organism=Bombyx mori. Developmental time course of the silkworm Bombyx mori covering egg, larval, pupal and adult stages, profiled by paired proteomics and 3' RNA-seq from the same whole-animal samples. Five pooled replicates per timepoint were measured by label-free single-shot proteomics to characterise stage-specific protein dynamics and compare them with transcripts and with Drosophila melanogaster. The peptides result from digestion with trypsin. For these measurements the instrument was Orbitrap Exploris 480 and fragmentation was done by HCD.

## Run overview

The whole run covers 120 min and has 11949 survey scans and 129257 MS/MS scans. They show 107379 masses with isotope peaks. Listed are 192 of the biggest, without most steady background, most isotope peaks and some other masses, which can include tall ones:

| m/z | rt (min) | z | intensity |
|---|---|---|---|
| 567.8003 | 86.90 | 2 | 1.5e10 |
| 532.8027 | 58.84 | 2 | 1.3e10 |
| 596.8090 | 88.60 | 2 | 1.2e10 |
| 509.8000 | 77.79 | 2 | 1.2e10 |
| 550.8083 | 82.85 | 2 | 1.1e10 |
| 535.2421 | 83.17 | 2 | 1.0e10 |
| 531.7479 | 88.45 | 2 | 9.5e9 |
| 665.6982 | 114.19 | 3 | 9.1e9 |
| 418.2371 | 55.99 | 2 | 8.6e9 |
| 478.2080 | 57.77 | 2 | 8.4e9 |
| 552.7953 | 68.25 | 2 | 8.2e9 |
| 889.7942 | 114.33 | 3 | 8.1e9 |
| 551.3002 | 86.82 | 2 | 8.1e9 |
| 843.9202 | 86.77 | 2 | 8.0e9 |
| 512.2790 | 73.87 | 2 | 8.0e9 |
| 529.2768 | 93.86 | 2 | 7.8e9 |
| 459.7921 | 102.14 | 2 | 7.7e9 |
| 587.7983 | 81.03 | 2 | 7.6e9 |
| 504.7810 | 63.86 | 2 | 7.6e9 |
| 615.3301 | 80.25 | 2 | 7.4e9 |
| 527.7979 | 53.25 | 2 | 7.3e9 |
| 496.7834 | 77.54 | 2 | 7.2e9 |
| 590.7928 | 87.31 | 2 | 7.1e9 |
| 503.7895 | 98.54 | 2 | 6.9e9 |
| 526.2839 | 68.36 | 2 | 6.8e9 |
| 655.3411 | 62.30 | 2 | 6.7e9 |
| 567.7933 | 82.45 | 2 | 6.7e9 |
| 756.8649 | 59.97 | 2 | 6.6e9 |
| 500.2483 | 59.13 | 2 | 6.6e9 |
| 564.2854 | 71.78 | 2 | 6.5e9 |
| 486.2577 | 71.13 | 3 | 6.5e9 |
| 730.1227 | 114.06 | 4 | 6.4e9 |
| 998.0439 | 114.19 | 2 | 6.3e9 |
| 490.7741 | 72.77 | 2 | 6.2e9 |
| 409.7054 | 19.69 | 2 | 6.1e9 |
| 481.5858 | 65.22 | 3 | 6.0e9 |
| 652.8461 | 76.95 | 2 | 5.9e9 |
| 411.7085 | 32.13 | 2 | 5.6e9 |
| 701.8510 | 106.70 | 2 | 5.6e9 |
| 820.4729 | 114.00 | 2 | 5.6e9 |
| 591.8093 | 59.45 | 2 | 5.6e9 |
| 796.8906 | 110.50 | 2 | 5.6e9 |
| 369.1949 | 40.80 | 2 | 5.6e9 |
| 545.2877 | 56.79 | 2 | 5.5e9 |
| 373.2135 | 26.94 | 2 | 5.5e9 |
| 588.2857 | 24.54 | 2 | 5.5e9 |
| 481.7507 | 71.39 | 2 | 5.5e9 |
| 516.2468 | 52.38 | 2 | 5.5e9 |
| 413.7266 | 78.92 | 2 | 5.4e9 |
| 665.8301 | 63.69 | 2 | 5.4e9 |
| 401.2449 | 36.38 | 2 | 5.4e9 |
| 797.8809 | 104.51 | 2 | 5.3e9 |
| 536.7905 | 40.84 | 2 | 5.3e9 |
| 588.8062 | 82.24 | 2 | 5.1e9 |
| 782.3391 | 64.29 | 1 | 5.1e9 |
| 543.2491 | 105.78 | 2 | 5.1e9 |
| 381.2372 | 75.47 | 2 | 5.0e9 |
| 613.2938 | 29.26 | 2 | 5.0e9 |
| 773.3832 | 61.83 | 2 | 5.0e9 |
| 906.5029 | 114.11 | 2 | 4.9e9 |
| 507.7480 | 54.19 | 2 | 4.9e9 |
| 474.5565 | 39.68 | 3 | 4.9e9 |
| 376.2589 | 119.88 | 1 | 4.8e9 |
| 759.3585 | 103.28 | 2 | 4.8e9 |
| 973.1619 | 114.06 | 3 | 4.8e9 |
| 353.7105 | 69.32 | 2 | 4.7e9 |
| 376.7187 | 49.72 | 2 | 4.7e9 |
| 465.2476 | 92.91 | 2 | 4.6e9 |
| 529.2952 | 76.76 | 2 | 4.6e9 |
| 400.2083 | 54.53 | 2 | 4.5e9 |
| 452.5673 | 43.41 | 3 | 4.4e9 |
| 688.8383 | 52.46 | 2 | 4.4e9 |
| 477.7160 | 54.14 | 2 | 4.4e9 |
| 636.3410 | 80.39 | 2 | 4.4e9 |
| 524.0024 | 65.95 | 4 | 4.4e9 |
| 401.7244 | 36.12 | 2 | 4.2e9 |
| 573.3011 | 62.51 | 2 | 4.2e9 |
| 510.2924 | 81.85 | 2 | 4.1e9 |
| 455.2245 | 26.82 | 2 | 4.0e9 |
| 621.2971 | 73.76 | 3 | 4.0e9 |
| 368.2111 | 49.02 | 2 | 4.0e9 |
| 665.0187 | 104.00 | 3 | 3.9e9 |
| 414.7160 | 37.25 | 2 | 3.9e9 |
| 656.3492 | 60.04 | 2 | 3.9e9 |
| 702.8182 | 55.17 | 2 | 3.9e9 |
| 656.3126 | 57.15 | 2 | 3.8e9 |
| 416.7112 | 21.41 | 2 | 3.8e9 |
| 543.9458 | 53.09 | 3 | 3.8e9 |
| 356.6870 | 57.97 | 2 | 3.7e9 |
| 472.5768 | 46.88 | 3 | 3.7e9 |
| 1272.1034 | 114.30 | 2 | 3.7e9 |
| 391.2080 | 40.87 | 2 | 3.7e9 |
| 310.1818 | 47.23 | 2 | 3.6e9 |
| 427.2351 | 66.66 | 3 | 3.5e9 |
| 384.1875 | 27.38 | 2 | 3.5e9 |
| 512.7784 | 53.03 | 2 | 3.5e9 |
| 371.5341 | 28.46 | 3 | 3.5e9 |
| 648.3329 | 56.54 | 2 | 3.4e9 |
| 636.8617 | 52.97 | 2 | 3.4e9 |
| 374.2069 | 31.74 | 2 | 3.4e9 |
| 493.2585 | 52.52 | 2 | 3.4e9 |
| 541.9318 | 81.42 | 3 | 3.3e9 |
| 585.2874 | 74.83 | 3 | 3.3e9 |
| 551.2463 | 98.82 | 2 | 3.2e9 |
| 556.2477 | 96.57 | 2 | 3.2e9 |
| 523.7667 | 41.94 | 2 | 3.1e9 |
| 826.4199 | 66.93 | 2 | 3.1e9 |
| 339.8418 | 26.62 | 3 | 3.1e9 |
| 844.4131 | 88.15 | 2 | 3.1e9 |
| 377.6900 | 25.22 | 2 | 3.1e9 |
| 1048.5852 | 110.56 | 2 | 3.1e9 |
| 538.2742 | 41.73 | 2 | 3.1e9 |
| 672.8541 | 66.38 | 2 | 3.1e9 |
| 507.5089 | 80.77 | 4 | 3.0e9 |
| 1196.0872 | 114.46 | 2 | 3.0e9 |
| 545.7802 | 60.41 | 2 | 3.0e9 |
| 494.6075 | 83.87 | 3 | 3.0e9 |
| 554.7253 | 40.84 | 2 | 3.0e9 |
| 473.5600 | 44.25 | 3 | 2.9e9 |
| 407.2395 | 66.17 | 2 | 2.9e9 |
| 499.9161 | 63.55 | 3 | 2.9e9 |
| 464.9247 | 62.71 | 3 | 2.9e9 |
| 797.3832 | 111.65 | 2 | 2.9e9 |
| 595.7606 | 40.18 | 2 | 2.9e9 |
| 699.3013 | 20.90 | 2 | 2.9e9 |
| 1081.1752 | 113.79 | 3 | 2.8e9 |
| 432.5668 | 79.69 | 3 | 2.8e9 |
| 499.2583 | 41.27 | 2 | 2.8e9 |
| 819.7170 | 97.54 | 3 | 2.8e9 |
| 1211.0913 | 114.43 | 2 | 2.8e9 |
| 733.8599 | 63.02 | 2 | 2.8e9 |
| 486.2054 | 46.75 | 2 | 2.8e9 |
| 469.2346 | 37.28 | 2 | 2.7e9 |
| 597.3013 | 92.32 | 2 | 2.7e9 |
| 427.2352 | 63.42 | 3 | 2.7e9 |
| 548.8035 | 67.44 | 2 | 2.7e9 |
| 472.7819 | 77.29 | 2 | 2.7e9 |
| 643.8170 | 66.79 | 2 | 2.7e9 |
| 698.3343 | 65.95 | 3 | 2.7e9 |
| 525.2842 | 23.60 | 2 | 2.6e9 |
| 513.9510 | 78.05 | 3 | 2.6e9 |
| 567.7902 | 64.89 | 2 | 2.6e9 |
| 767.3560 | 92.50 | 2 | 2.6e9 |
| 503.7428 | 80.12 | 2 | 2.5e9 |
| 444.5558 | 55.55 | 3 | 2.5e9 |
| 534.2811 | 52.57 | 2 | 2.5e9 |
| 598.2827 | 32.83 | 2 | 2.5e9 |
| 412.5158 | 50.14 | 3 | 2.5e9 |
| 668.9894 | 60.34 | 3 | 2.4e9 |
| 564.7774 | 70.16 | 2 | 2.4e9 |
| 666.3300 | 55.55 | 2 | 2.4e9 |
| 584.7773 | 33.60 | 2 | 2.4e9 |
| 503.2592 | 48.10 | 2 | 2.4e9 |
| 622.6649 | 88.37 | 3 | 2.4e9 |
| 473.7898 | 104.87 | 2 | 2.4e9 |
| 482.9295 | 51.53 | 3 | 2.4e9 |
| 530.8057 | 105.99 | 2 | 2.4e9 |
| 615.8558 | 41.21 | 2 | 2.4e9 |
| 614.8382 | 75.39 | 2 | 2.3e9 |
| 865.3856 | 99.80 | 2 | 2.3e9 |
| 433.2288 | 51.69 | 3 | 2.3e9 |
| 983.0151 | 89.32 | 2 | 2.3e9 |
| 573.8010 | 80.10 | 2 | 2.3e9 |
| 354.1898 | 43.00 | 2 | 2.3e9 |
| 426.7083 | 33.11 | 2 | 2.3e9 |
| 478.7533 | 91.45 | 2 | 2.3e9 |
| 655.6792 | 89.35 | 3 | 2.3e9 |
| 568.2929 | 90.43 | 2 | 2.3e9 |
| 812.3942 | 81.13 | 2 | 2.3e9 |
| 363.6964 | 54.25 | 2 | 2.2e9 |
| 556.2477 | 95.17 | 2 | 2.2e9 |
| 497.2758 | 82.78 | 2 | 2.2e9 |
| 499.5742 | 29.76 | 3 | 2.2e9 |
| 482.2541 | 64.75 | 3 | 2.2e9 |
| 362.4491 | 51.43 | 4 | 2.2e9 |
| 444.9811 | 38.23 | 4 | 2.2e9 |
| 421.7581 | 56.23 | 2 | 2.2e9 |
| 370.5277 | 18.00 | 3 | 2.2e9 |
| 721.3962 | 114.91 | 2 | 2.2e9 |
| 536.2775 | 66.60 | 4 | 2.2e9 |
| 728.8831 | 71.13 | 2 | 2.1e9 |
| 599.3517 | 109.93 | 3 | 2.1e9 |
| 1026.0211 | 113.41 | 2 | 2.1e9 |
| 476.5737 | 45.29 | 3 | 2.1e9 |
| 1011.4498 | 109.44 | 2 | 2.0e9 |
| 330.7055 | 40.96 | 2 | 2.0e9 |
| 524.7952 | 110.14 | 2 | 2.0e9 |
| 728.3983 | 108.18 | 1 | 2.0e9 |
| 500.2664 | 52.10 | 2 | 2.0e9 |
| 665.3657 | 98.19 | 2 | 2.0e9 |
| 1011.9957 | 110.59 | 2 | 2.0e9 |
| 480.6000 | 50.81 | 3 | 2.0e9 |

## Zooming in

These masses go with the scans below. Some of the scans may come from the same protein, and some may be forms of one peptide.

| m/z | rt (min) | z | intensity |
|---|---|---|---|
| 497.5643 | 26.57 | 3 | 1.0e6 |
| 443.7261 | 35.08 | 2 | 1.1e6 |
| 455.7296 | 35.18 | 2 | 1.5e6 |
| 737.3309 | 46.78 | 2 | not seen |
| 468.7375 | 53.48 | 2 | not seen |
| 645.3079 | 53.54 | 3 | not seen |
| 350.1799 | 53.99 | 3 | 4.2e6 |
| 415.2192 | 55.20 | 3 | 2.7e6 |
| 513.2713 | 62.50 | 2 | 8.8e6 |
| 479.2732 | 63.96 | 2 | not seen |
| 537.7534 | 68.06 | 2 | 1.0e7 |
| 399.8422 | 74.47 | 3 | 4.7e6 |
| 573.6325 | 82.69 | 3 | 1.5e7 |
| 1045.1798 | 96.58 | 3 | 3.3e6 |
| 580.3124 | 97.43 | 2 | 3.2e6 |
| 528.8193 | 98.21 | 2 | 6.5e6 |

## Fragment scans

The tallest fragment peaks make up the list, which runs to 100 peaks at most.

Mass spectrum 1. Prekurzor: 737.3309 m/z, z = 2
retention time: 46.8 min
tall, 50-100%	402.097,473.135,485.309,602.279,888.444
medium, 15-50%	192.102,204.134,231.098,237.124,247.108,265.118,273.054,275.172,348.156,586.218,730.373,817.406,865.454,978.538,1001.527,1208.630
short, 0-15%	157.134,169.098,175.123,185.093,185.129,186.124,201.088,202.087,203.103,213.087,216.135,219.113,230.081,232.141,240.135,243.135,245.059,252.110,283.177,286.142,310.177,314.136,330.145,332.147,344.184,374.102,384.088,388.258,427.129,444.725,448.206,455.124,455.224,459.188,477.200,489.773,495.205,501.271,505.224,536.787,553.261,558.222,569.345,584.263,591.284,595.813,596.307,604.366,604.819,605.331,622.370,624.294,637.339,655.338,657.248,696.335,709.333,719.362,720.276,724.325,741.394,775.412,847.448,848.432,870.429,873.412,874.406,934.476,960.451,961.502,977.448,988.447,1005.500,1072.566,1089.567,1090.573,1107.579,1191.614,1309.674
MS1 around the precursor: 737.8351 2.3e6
Matches:
1) C[Pyro-carbamidomethyl]EEAIASKPGKGDE, probability 75%
From: Endoplasmic reticulum transmembrane protein (692879, Q2F602), if the peptide is right
Interpreted peaks: AI-CO internal 157.134; AI internal 185.129; GK internal 186.124; EA internal 201.088; SK internal 216.135; a2 245.059; b2 273.054; KPG internal 283.177; a3 374.102; b3-H2O 384.088; b3 402.097; y9++ 444.725; y4 448.206; b4-H2O 455.124; PGKGD internal 455.224; b4 473.135; y10++ 501.271; y5 505.224; y11++ 536.787; a5 558.222; y6-H2O 584.263; b5 586.218; y6 602.279; y7 730.373; y8 817.406; y9-H2O 870.429; y9 888.444; y10 1001.527; y11 1072.566

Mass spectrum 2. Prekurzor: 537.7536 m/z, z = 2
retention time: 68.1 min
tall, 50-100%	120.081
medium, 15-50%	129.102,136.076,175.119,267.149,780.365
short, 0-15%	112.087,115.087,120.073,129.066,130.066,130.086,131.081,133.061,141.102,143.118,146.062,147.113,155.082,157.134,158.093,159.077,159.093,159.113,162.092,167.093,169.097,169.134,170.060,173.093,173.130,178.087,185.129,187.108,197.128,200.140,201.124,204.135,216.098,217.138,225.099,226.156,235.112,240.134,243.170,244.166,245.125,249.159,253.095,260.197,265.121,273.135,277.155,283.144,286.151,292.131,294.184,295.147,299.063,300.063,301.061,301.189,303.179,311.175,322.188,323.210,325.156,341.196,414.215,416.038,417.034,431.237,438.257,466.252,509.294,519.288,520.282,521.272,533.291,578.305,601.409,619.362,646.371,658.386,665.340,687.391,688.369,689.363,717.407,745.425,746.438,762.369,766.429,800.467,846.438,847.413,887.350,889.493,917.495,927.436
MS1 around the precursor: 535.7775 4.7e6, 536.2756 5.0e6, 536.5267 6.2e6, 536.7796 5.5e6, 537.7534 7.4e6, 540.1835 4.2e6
Matches:
1) FFDSFQQR, probability 99%
From: Phosphatidylinositol 4-kinase type 2 (A0A8R2QWL4)
Interpreted peaks: Imm-R-NH3 112.087; Imm-F 120.081; y1-NH3 158.093; y1 175.119; a2 267.149; y2-NH3 286.151; b2 295.147; y2 303.179; y3-NH3 414.215; y3 431.237; y4 578.305; y5 665.340; y6 780.365; y7 927.436

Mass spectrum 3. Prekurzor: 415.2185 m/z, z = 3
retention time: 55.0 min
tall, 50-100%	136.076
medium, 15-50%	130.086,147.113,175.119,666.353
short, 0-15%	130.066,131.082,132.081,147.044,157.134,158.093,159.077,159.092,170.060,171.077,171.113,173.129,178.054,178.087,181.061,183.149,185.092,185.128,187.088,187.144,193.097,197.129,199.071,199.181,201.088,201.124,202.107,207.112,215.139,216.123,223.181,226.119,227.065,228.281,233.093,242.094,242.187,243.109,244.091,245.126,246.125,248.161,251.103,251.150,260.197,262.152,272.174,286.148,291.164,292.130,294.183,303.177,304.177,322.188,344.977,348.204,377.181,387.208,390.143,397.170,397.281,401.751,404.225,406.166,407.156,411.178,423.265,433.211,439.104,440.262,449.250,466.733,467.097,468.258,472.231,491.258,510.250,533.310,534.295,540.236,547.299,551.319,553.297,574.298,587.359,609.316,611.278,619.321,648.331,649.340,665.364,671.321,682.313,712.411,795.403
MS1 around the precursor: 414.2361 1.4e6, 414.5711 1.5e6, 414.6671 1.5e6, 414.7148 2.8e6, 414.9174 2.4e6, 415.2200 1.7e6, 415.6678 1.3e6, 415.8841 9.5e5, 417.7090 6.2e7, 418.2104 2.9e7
Matches:
1) TPLHLAAYDSR, probability 99%
From: RHD domain-containing protein (100124425, A0A8R2LW60)
Interpreted peaks: Imm-Y 136.076; y1-NH3 158.093; a2 171.113; y1 175.119; b4-H2O++ 216.123; y2-NH3 245.126; y2 262.152; b3-H2O 294.183; HLA internal 322.188; PLH internal 348.204; y3 377.181; b4 449.250; y8++ 466.733; y4 540.236; y5 611.278; y6 682.313; y7 795.403

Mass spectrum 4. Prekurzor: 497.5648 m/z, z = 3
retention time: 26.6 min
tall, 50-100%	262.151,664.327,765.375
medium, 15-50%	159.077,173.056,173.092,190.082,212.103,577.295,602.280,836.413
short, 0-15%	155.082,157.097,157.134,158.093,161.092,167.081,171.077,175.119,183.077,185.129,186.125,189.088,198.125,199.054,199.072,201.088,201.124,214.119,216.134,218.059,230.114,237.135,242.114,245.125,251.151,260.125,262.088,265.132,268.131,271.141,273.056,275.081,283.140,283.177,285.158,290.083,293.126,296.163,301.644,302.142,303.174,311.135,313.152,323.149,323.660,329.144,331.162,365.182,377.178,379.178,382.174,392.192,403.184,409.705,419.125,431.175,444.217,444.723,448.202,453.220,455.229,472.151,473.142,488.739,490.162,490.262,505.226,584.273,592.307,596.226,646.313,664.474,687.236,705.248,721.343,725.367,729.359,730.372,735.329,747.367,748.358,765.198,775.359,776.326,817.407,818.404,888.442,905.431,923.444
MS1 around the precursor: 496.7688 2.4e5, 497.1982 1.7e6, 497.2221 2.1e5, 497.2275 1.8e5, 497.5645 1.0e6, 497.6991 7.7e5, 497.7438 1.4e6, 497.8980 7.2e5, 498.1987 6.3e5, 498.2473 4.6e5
Matches:
1) C[Carbamidomethyl]EEAIASKPGKGDE, probability 99%
From: Endoplasmic reticulum transmembrane protein (692879, Q2F602)
Interpreted peaks: a2 262.088; b2 290.083; y6-NH3++ 293.126; y6++ 301.644; b3 419.125; y4-NH3 431.175; y9++ 444.723; y4 448.202; b4-H2O 472.151; b4 490.162; y5 505.226; b11-H2O++ 577.295; y6-H2O 584.273; y12-H2O++ 592.307; y6 602.280; y7 730.372; y8 817.407; y9 888.442
Another precursor seems to contribute: ASATSSLDSR (2+, m/z 497.74): b2 159.077; y1 175.119; b3 230.114; y2 262.151; b4 331.162; y3 377.178; y4 490.262; y6 664.327; y7 765.375; y8 836.413; y9 923.444

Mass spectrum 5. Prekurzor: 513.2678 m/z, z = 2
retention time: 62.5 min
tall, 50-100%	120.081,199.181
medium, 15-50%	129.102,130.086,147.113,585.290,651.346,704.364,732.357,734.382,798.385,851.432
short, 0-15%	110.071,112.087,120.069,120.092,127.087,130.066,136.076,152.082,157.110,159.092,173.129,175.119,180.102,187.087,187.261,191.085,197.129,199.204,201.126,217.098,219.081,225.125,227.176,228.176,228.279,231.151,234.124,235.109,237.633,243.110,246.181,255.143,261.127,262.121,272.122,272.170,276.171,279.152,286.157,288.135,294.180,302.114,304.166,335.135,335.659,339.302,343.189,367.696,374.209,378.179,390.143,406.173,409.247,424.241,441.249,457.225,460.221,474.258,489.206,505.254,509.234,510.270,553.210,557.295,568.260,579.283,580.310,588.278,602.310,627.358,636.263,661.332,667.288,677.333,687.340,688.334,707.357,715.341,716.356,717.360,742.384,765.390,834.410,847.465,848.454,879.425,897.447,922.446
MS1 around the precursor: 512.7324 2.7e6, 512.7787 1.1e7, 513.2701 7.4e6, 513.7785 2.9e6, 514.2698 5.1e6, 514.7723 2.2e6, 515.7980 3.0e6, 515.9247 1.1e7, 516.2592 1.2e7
Matches:
1) RWNQFFK, probability 98%
From: Endoplasmic reticulum transmembrane protein (692879, Q2F602)
Interpreted peaks: Imm-R-NH3 112.087; Imm-F 120.081; y1-H2O 129.102; y1-NH3 130.086; y1 147.113; Imm-W 159.092; y2-H2O 276.171; y2 294.180; b2 343.189; y3 441.249; b3 457.225; a4 557.295; b4-NH3 568.260; b4 585.290; a5 704.364; b5-NH3 715.341; b5 732.357; a6 851.432; b6 879.425
Another precursor seems to contribute: LIM[Oxidation]AGNYVK (2+, m/z 512.78): b2 227.176; y2 246.181; b3 374.209; y3 409.247; y5 580.310; y6 651.346; y7 798.385

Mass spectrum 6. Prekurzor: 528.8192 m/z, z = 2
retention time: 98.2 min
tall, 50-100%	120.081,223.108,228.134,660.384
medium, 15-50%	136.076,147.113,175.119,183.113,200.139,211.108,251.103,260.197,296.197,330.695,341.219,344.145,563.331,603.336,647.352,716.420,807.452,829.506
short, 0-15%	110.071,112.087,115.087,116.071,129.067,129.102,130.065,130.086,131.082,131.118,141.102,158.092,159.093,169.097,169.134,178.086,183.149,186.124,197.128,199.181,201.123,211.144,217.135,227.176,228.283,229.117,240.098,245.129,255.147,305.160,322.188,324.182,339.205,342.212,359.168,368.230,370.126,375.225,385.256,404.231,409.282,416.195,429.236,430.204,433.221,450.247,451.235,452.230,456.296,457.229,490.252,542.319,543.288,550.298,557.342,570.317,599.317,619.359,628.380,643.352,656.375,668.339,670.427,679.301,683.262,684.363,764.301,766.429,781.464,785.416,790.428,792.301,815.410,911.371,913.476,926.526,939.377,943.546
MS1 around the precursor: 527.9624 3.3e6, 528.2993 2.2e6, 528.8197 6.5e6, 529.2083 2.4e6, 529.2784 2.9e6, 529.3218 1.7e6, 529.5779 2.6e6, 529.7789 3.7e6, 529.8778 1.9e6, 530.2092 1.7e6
Matches:
1) LNLLIDDIK, probability 99%
From: AB hydrolase-1 domain-containing protein (A0A8R2AU49)
Interpreted peaks: y1-H2O 129.102; y1-NH3 130.086; y1 147.113; a2 200.139; b2-NH3 211.108; b2 228.134; y2 260.197; b3 341.219; IDD internal 344.145; y3 375.225; LIDD internal 457.229; y4 490.252; y5 603.336; y6 716.420; y7 829.506; y8-NH3 926.526; y8 943.546
Another precursor seems to contribute: SYFPIQFR (2+, m/z 529.28): y1 175.119; b2 251.103; y2 322.188; y3 450.247; y4 563.331; y5 660.384; y6 807.452

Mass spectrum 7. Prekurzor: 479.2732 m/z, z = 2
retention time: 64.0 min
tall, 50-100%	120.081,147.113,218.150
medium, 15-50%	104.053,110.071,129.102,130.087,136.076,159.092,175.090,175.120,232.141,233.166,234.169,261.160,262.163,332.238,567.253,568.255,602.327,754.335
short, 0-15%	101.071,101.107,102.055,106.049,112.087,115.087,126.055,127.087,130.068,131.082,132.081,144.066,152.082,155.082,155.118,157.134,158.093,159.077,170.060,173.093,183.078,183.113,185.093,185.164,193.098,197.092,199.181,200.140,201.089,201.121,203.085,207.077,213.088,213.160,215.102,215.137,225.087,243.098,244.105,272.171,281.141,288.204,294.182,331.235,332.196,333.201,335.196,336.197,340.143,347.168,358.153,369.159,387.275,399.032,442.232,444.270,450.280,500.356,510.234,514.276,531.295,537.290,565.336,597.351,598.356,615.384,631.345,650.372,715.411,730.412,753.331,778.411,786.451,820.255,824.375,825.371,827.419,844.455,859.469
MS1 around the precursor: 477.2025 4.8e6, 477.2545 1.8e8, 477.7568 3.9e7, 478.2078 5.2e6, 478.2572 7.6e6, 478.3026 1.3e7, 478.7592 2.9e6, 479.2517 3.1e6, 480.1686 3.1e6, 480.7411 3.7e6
Matches:
1) INDDLVIR, probability 90%
From: NADH-cytochrome b5 reductase (A0A8R2GBH4)
Interpreted peaks: Imm-R-NH3 112.087; y1-NH3 158.093; y1 175.120; a2 200.140; y2 288.204; y3 387.275; y4 500.356; y5-NH3 598.356; y5 615.384; y6 730.412; y7 844.455

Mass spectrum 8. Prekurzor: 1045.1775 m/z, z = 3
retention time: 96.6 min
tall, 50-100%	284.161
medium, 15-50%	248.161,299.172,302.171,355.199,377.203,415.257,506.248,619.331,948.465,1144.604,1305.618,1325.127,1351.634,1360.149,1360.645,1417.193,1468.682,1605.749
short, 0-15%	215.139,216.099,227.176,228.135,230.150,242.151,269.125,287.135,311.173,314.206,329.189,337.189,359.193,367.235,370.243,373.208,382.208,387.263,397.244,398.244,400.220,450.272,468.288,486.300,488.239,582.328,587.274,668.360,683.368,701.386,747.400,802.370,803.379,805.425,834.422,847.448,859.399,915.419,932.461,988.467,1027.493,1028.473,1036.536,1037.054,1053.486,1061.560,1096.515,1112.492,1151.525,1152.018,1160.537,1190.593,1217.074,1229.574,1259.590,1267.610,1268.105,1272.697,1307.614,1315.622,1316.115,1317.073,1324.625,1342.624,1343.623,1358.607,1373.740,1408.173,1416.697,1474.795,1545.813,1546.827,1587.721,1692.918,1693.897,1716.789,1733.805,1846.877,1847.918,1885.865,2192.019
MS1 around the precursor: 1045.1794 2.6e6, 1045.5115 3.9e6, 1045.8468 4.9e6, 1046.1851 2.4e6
Matches:
1) TSILANTLQSEELQHYDEINSQLEETK, probability 99%
From: Endoplasmic reticulum transmembrane protein (692879, Q2F602)
Interpreted peaks: TL internal 215.139; NT internal 216.099; IL internal 227.176; IN internal 228.135; y2-H2O 230.150; LQ internal 242.151; y2 248.161; ANT-H2O internal 269.125; b3-H2O 284.161; ANT internal 287.135; LAN internal 299.172; b3 302.171; y3-H2O 359.193; y3 377.203; a4 387.263; b4-H2O 397.244; LANT internal 400.220; b4 415.257; b5-H2O 468.288; b5 486.300; y4-H2O 488.239; y4 506.248; b6-H2O 582.328; y5 619.331; b7-H2O 683.368; b7 701.386; y6 747.400; y13++ 803.379; y7 834.422; y15-NH3++ 915.419; y8 948.465; y16++ 988.467; b18-NH3++ 1028.473; y9 1061.560; y18++ 1096.515; y19-H2O++ 1151.525; y19-NH3++ 1152.018; y19++ 1160.537; y10 1190.593; y20++ 1217.074; y21++ 1267.610; y21++ isotope 1268.105; y11 1305.618; y22-H2O++ 1315.622; y22-NH3++ 1316.115; y22++ 1324.625; y22++ isotope 1325.127; y23-NH3++ 1351.634; y23++ 1360.149; y23++ isotope 1360.645; y24-NH3++ 1408.173; y24++ 1416.697; y24++ isotope 1417.193; y12 1468.682; y13-H2O 1587.721; y13 1605.749; y14-NH3 1716.789; y14 1733.805; y15 1846.877; y18 2192.019

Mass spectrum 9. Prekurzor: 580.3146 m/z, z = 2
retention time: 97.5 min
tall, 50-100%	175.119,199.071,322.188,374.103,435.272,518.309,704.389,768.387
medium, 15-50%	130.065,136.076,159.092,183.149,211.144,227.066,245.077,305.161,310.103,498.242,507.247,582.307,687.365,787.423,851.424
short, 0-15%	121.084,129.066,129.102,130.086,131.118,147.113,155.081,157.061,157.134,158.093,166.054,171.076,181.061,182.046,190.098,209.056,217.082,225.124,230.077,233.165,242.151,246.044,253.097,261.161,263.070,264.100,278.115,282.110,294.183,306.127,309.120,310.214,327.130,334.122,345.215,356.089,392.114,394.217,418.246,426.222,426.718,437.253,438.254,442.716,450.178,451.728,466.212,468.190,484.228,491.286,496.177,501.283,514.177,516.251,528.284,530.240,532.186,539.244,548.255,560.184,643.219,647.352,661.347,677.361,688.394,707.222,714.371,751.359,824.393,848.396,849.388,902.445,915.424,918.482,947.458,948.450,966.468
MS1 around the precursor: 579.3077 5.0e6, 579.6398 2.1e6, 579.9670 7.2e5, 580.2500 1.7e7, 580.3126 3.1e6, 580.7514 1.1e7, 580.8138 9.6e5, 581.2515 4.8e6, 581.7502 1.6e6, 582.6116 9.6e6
Matches: no confident match

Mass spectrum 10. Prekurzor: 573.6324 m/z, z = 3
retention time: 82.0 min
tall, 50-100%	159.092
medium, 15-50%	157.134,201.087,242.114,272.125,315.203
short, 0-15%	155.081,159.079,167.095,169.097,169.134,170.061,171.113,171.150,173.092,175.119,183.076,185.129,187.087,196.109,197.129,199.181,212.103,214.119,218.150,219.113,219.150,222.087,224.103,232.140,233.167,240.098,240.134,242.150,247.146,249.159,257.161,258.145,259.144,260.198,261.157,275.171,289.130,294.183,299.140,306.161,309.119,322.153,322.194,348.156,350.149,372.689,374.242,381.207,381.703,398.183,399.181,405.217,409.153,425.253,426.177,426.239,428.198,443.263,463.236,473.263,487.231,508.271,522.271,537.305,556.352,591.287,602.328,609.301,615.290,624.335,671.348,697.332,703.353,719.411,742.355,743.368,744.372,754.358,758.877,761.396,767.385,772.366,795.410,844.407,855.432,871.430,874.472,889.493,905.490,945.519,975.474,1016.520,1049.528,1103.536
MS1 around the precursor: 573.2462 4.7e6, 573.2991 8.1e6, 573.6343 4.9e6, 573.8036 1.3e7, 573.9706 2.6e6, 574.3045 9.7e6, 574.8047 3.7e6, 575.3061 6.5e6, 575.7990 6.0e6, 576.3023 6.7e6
Matches: no confident match

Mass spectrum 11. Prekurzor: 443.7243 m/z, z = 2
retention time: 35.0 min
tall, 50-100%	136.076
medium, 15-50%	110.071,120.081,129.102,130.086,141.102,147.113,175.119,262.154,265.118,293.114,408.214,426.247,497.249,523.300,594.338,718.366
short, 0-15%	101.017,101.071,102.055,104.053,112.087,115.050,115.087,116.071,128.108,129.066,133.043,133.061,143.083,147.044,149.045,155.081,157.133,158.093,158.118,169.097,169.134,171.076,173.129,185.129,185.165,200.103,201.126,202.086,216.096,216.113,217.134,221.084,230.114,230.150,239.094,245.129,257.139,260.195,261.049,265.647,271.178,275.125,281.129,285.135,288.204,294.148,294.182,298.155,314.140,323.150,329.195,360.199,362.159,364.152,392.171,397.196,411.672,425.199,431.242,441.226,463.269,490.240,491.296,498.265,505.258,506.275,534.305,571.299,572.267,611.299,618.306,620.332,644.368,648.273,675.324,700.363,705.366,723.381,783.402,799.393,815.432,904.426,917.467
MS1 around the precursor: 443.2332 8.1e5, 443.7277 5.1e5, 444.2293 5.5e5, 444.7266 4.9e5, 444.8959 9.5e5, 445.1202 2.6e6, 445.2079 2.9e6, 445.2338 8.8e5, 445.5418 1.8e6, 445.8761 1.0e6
Matches:
1) YEAPPGPR, probability 99%
From: Phosphatidylinositol 4-kinase type 2 (A0A8R2QWL4)
Interpreted peaks: Imm-E 102.055; Imm-R-NH3 112.087; Imm-Y 136.076; y1-NH3 158.093; y1 175.119; y5++ 262.154; a2 265.118; b2 293.114; y3 329.195; b3 364.152; y4 426.247; y5-NH3 506.275; y5 523.300; y6 594.338; y7-H2O 705.366; y7 723.381

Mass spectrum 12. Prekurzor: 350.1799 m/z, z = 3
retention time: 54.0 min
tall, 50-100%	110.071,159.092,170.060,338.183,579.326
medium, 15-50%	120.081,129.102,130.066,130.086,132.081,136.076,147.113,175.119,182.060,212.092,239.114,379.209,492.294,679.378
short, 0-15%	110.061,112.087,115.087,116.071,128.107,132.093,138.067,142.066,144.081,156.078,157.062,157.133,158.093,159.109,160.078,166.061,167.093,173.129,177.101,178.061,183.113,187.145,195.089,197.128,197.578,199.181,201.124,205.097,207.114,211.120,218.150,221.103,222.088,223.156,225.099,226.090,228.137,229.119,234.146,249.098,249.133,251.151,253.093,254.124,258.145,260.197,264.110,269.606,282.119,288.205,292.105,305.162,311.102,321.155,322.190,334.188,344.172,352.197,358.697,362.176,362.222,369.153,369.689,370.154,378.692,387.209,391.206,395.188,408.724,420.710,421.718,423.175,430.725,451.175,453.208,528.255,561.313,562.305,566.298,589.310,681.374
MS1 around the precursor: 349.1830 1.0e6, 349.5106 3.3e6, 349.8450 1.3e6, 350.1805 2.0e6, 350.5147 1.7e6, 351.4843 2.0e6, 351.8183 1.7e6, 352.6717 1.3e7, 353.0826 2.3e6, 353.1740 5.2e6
Matches:
1) MTHLLDYR, probability 95%
From: RHD domain-containing protein (100124425, A0A8R2LW60)
Interpreted peaks: Imm-H 110.071; Imm-R-NH3 112.087; Imm-Y 136.076; y1-NH3 158.093; y1 175.119; a2 205.097; y2-NH3 321.155; THL-H2O internal 334.188; y2 338.183; precursor-H2O+++ 344.172; THL internal 352.197; b3 370.154; y6++ 408.724; y3 453.208; y4 566.298; y5 679.378

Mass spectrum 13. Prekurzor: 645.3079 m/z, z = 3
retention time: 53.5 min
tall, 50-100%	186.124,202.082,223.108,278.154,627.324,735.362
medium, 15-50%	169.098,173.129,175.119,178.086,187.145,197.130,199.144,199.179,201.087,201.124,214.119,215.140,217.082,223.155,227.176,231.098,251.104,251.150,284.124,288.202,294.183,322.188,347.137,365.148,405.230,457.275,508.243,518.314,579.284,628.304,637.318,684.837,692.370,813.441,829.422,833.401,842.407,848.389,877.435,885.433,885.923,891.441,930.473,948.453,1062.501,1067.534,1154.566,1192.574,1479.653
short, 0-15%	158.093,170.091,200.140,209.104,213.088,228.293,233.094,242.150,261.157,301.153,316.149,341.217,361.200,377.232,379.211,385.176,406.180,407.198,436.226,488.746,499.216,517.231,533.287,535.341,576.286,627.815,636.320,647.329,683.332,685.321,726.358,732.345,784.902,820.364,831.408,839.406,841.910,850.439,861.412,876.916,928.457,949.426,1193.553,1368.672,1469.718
Matches:
1) YSNVTDVSHTHLATEMK as its M+1 isotope, probability 99%
From: Endoplasmic reticulum transmembrane protein (692879, Q2F602)
Interpreted peaks: a2 223.108; b2-H2O 233.094; b2 251.104; y2 278.154; SNV internal 301.153; VTD internal 316.149; HLA internal 322.188; b3-H2O 347.137; b3 365.148; y3 407.198; y4 508.243; y5 579.284; y11++ 627.324; y12++ 684.837; y6 692.370; y13-H2O++ 726.358; y13++ 735.362; y14++ 784.902; y7 829.422; y15-NH3++ 833.401; y15++ 841.910; y15++ isotope 842.407; b8-H2O 848.389; y16-NH3++ 876.916; y16++ 885.433; y8 930.473; y9 1067.534; y10 1154.566; y12 1368.672; y13 1469.718

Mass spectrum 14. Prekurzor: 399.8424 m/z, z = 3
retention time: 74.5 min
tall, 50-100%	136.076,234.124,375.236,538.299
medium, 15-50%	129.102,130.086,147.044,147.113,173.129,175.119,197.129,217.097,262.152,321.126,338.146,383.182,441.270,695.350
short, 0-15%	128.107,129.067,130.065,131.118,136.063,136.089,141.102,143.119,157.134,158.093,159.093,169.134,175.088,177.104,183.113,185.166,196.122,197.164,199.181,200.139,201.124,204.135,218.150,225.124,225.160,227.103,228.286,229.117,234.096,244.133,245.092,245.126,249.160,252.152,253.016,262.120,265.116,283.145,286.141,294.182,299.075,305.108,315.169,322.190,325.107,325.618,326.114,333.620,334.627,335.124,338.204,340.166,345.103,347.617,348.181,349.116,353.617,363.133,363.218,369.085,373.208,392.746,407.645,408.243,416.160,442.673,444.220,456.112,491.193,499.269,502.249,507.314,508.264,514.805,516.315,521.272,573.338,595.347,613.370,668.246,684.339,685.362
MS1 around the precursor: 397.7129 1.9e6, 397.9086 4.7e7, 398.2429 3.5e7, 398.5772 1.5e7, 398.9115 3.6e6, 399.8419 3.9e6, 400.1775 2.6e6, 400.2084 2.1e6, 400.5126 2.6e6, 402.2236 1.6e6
Matches: unassigned

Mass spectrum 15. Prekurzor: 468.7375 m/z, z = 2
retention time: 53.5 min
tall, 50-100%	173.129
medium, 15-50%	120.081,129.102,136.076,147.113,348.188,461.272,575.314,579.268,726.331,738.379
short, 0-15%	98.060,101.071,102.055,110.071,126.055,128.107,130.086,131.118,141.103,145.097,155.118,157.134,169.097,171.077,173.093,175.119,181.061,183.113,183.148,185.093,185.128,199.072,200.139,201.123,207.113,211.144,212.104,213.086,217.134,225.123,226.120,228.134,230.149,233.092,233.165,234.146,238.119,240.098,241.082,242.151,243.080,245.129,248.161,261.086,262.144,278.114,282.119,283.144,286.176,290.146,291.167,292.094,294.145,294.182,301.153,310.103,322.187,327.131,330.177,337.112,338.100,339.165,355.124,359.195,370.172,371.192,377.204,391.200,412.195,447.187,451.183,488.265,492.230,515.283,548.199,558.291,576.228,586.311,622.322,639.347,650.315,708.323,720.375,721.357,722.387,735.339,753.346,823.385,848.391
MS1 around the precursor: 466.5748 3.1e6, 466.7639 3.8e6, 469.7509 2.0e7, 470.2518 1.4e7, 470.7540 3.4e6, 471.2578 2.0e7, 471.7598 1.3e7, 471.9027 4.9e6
Matches:
1) LPFSDETK, probability 99%
From: Phosphatidylinositol 4-kinase type 2 (A0A8R2QWL4)
Interpreted peaks: Imm-E 102.055; Imm-F 120.081; y1-H2O 129.102; y1-NH3 130.086; y1 147.113; a2 183.148; b2 211.144; y2-H2O 230.149; y2 248.161; y3-H2O 359.195; y3 377.204; y7++ 412.195; y4 492.230; y5 579.268; y6-H2O 708.323; y6 726.331; y7 823.385

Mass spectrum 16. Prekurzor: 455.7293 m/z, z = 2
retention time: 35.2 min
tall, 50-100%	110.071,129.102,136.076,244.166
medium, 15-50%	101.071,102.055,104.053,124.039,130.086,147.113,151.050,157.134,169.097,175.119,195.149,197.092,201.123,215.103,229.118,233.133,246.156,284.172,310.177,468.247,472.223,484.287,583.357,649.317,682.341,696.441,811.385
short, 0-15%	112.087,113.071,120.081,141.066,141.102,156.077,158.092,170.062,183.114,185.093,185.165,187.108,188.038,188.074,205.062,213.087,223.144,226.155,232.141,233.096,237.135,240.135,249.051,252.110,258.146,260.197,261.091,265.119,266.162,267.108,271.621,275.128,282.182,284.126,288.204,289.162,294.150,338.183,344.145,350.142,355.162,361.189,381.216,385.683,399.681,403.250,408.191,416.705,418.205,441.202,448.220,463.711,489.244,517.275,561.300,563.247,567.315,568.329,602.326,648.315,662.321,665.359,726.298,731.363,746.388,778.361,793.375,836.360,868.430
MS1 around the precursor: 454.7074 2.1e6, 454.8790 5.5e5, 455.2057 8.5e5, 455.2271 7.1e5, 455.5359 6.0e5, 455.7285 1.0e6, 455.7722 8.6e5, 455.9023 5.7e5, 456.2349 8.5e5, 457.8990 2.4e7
Matches:
1) VEDVSAYK, probability 99%
From: AB hydrolase-1 domain-containing protein (A0A8R2AU49)
Interpreted peaks: Imm-E 102.055; y1-H2O 129.102; y1-NH3 130.086; Imm-Y 136.076; y1 147.113; a2 201.123; b2 229.118; VSA-H2O internal 240.135; VSA internal 258.146; y2 310.177; b3 344.145; y3 381.216; y4 468.247; y5 567.315; y6 682.341; y7-H2O 793.375; y7 811.385

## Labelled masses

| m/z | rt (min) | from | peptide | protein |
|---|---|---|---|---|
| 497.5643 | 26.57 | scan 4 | C[Carbamidomethyl]EEAIASKPGKGDE | Endoplasmic reticulum transmembrane protein (Q2F602) |
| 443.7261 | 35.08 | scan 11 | YEAPPGPR | Phosphatidylinositol 4-kinase type 2 (A0A8R2QWL4) |
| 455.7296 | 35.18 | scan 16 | VEDVSAYK | AB hydrolase-1 domain-containing protein (A0A8R2AU49) |
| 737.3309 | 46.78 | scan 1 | C[Pyro-carbamidomethyl]EEAIASKPGKGDE (uncertain) | Endoplasmic reticulum transmembrane protein (Q2F602), if the peptide is right |
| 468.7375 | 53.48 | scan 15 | LPFSDETK | Phosphatidylinositol 4-kinase type 2 (A0A8R2QWL4) |
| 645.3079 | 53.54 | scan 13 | YSNVTDVSHTHLATEMK as its M+1 isotope | Endoplasmic reticulum transmembrane protein (Q2F602) |
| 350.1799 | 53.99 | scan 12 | MTHLLDYR | RHD domain-containing protein (A0A8R2LW60) |
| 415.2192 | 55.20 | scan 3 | TPLHLAAYDSR | RHD domain-containing protein (A0A8R2LW60) |
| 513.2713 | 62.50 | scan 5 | RWNQFFK | Endoplasmic reticulum transmembrane protein (Q2F602) |
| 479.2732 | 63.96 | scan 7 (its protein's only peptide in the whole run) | INDDLVIR | NADH-cytochrome b5 reductase (A0A8R2GBH4) (rests on one peptide) |
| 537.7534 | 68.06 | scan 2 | FFDSFQQR | Phosphatidylinositol 4-kinase type 2 (A0A8R2QWL4) |
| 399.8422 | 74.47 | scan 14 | unknown | - |
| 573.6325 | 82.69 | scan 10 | unknown | - |
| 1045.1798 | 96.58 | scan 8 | TSILANTLQSEELQHYDEINSQLEETK | Endoplasmic reticulum transmembrane protein (Q2F602) |
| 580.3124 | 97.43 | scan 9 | unknown | - |
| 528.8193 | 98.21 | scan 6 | LNLLIDDIK | AB hydrolase-1 domain-containing protein (A0A8R2AU49) |

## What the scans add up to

- Scans 2, 11 and 15: 3 peptides of Phosphatidylinositol 4-kinase type 2 (A0A8R2QWL4). These scans cover residues 286-293, 344-351 and 433-440 of its 451 residues.
- Scans 3 and 12: 2 peptides of RHD domain-containing protein (100124425, A0A8R2LW60). These scans cover residues 618-625 and 731-741 of its 954 residues.
- Scans 4, 5, 8 and 13: 4 peptides of Endoplasmic reticulum transmembrane protein (692879, Q2F602). These scans cover residues 31-37, 73-89, 147-173 and 197-210 of its 210 residues. Scan 1 may belong here too.
- Scans 6 and 16: 2 peptides of AB hydrolase-1 domain-containing protein (A0A8R2AU49). These scans cover residues 122-138 of its 339 residues.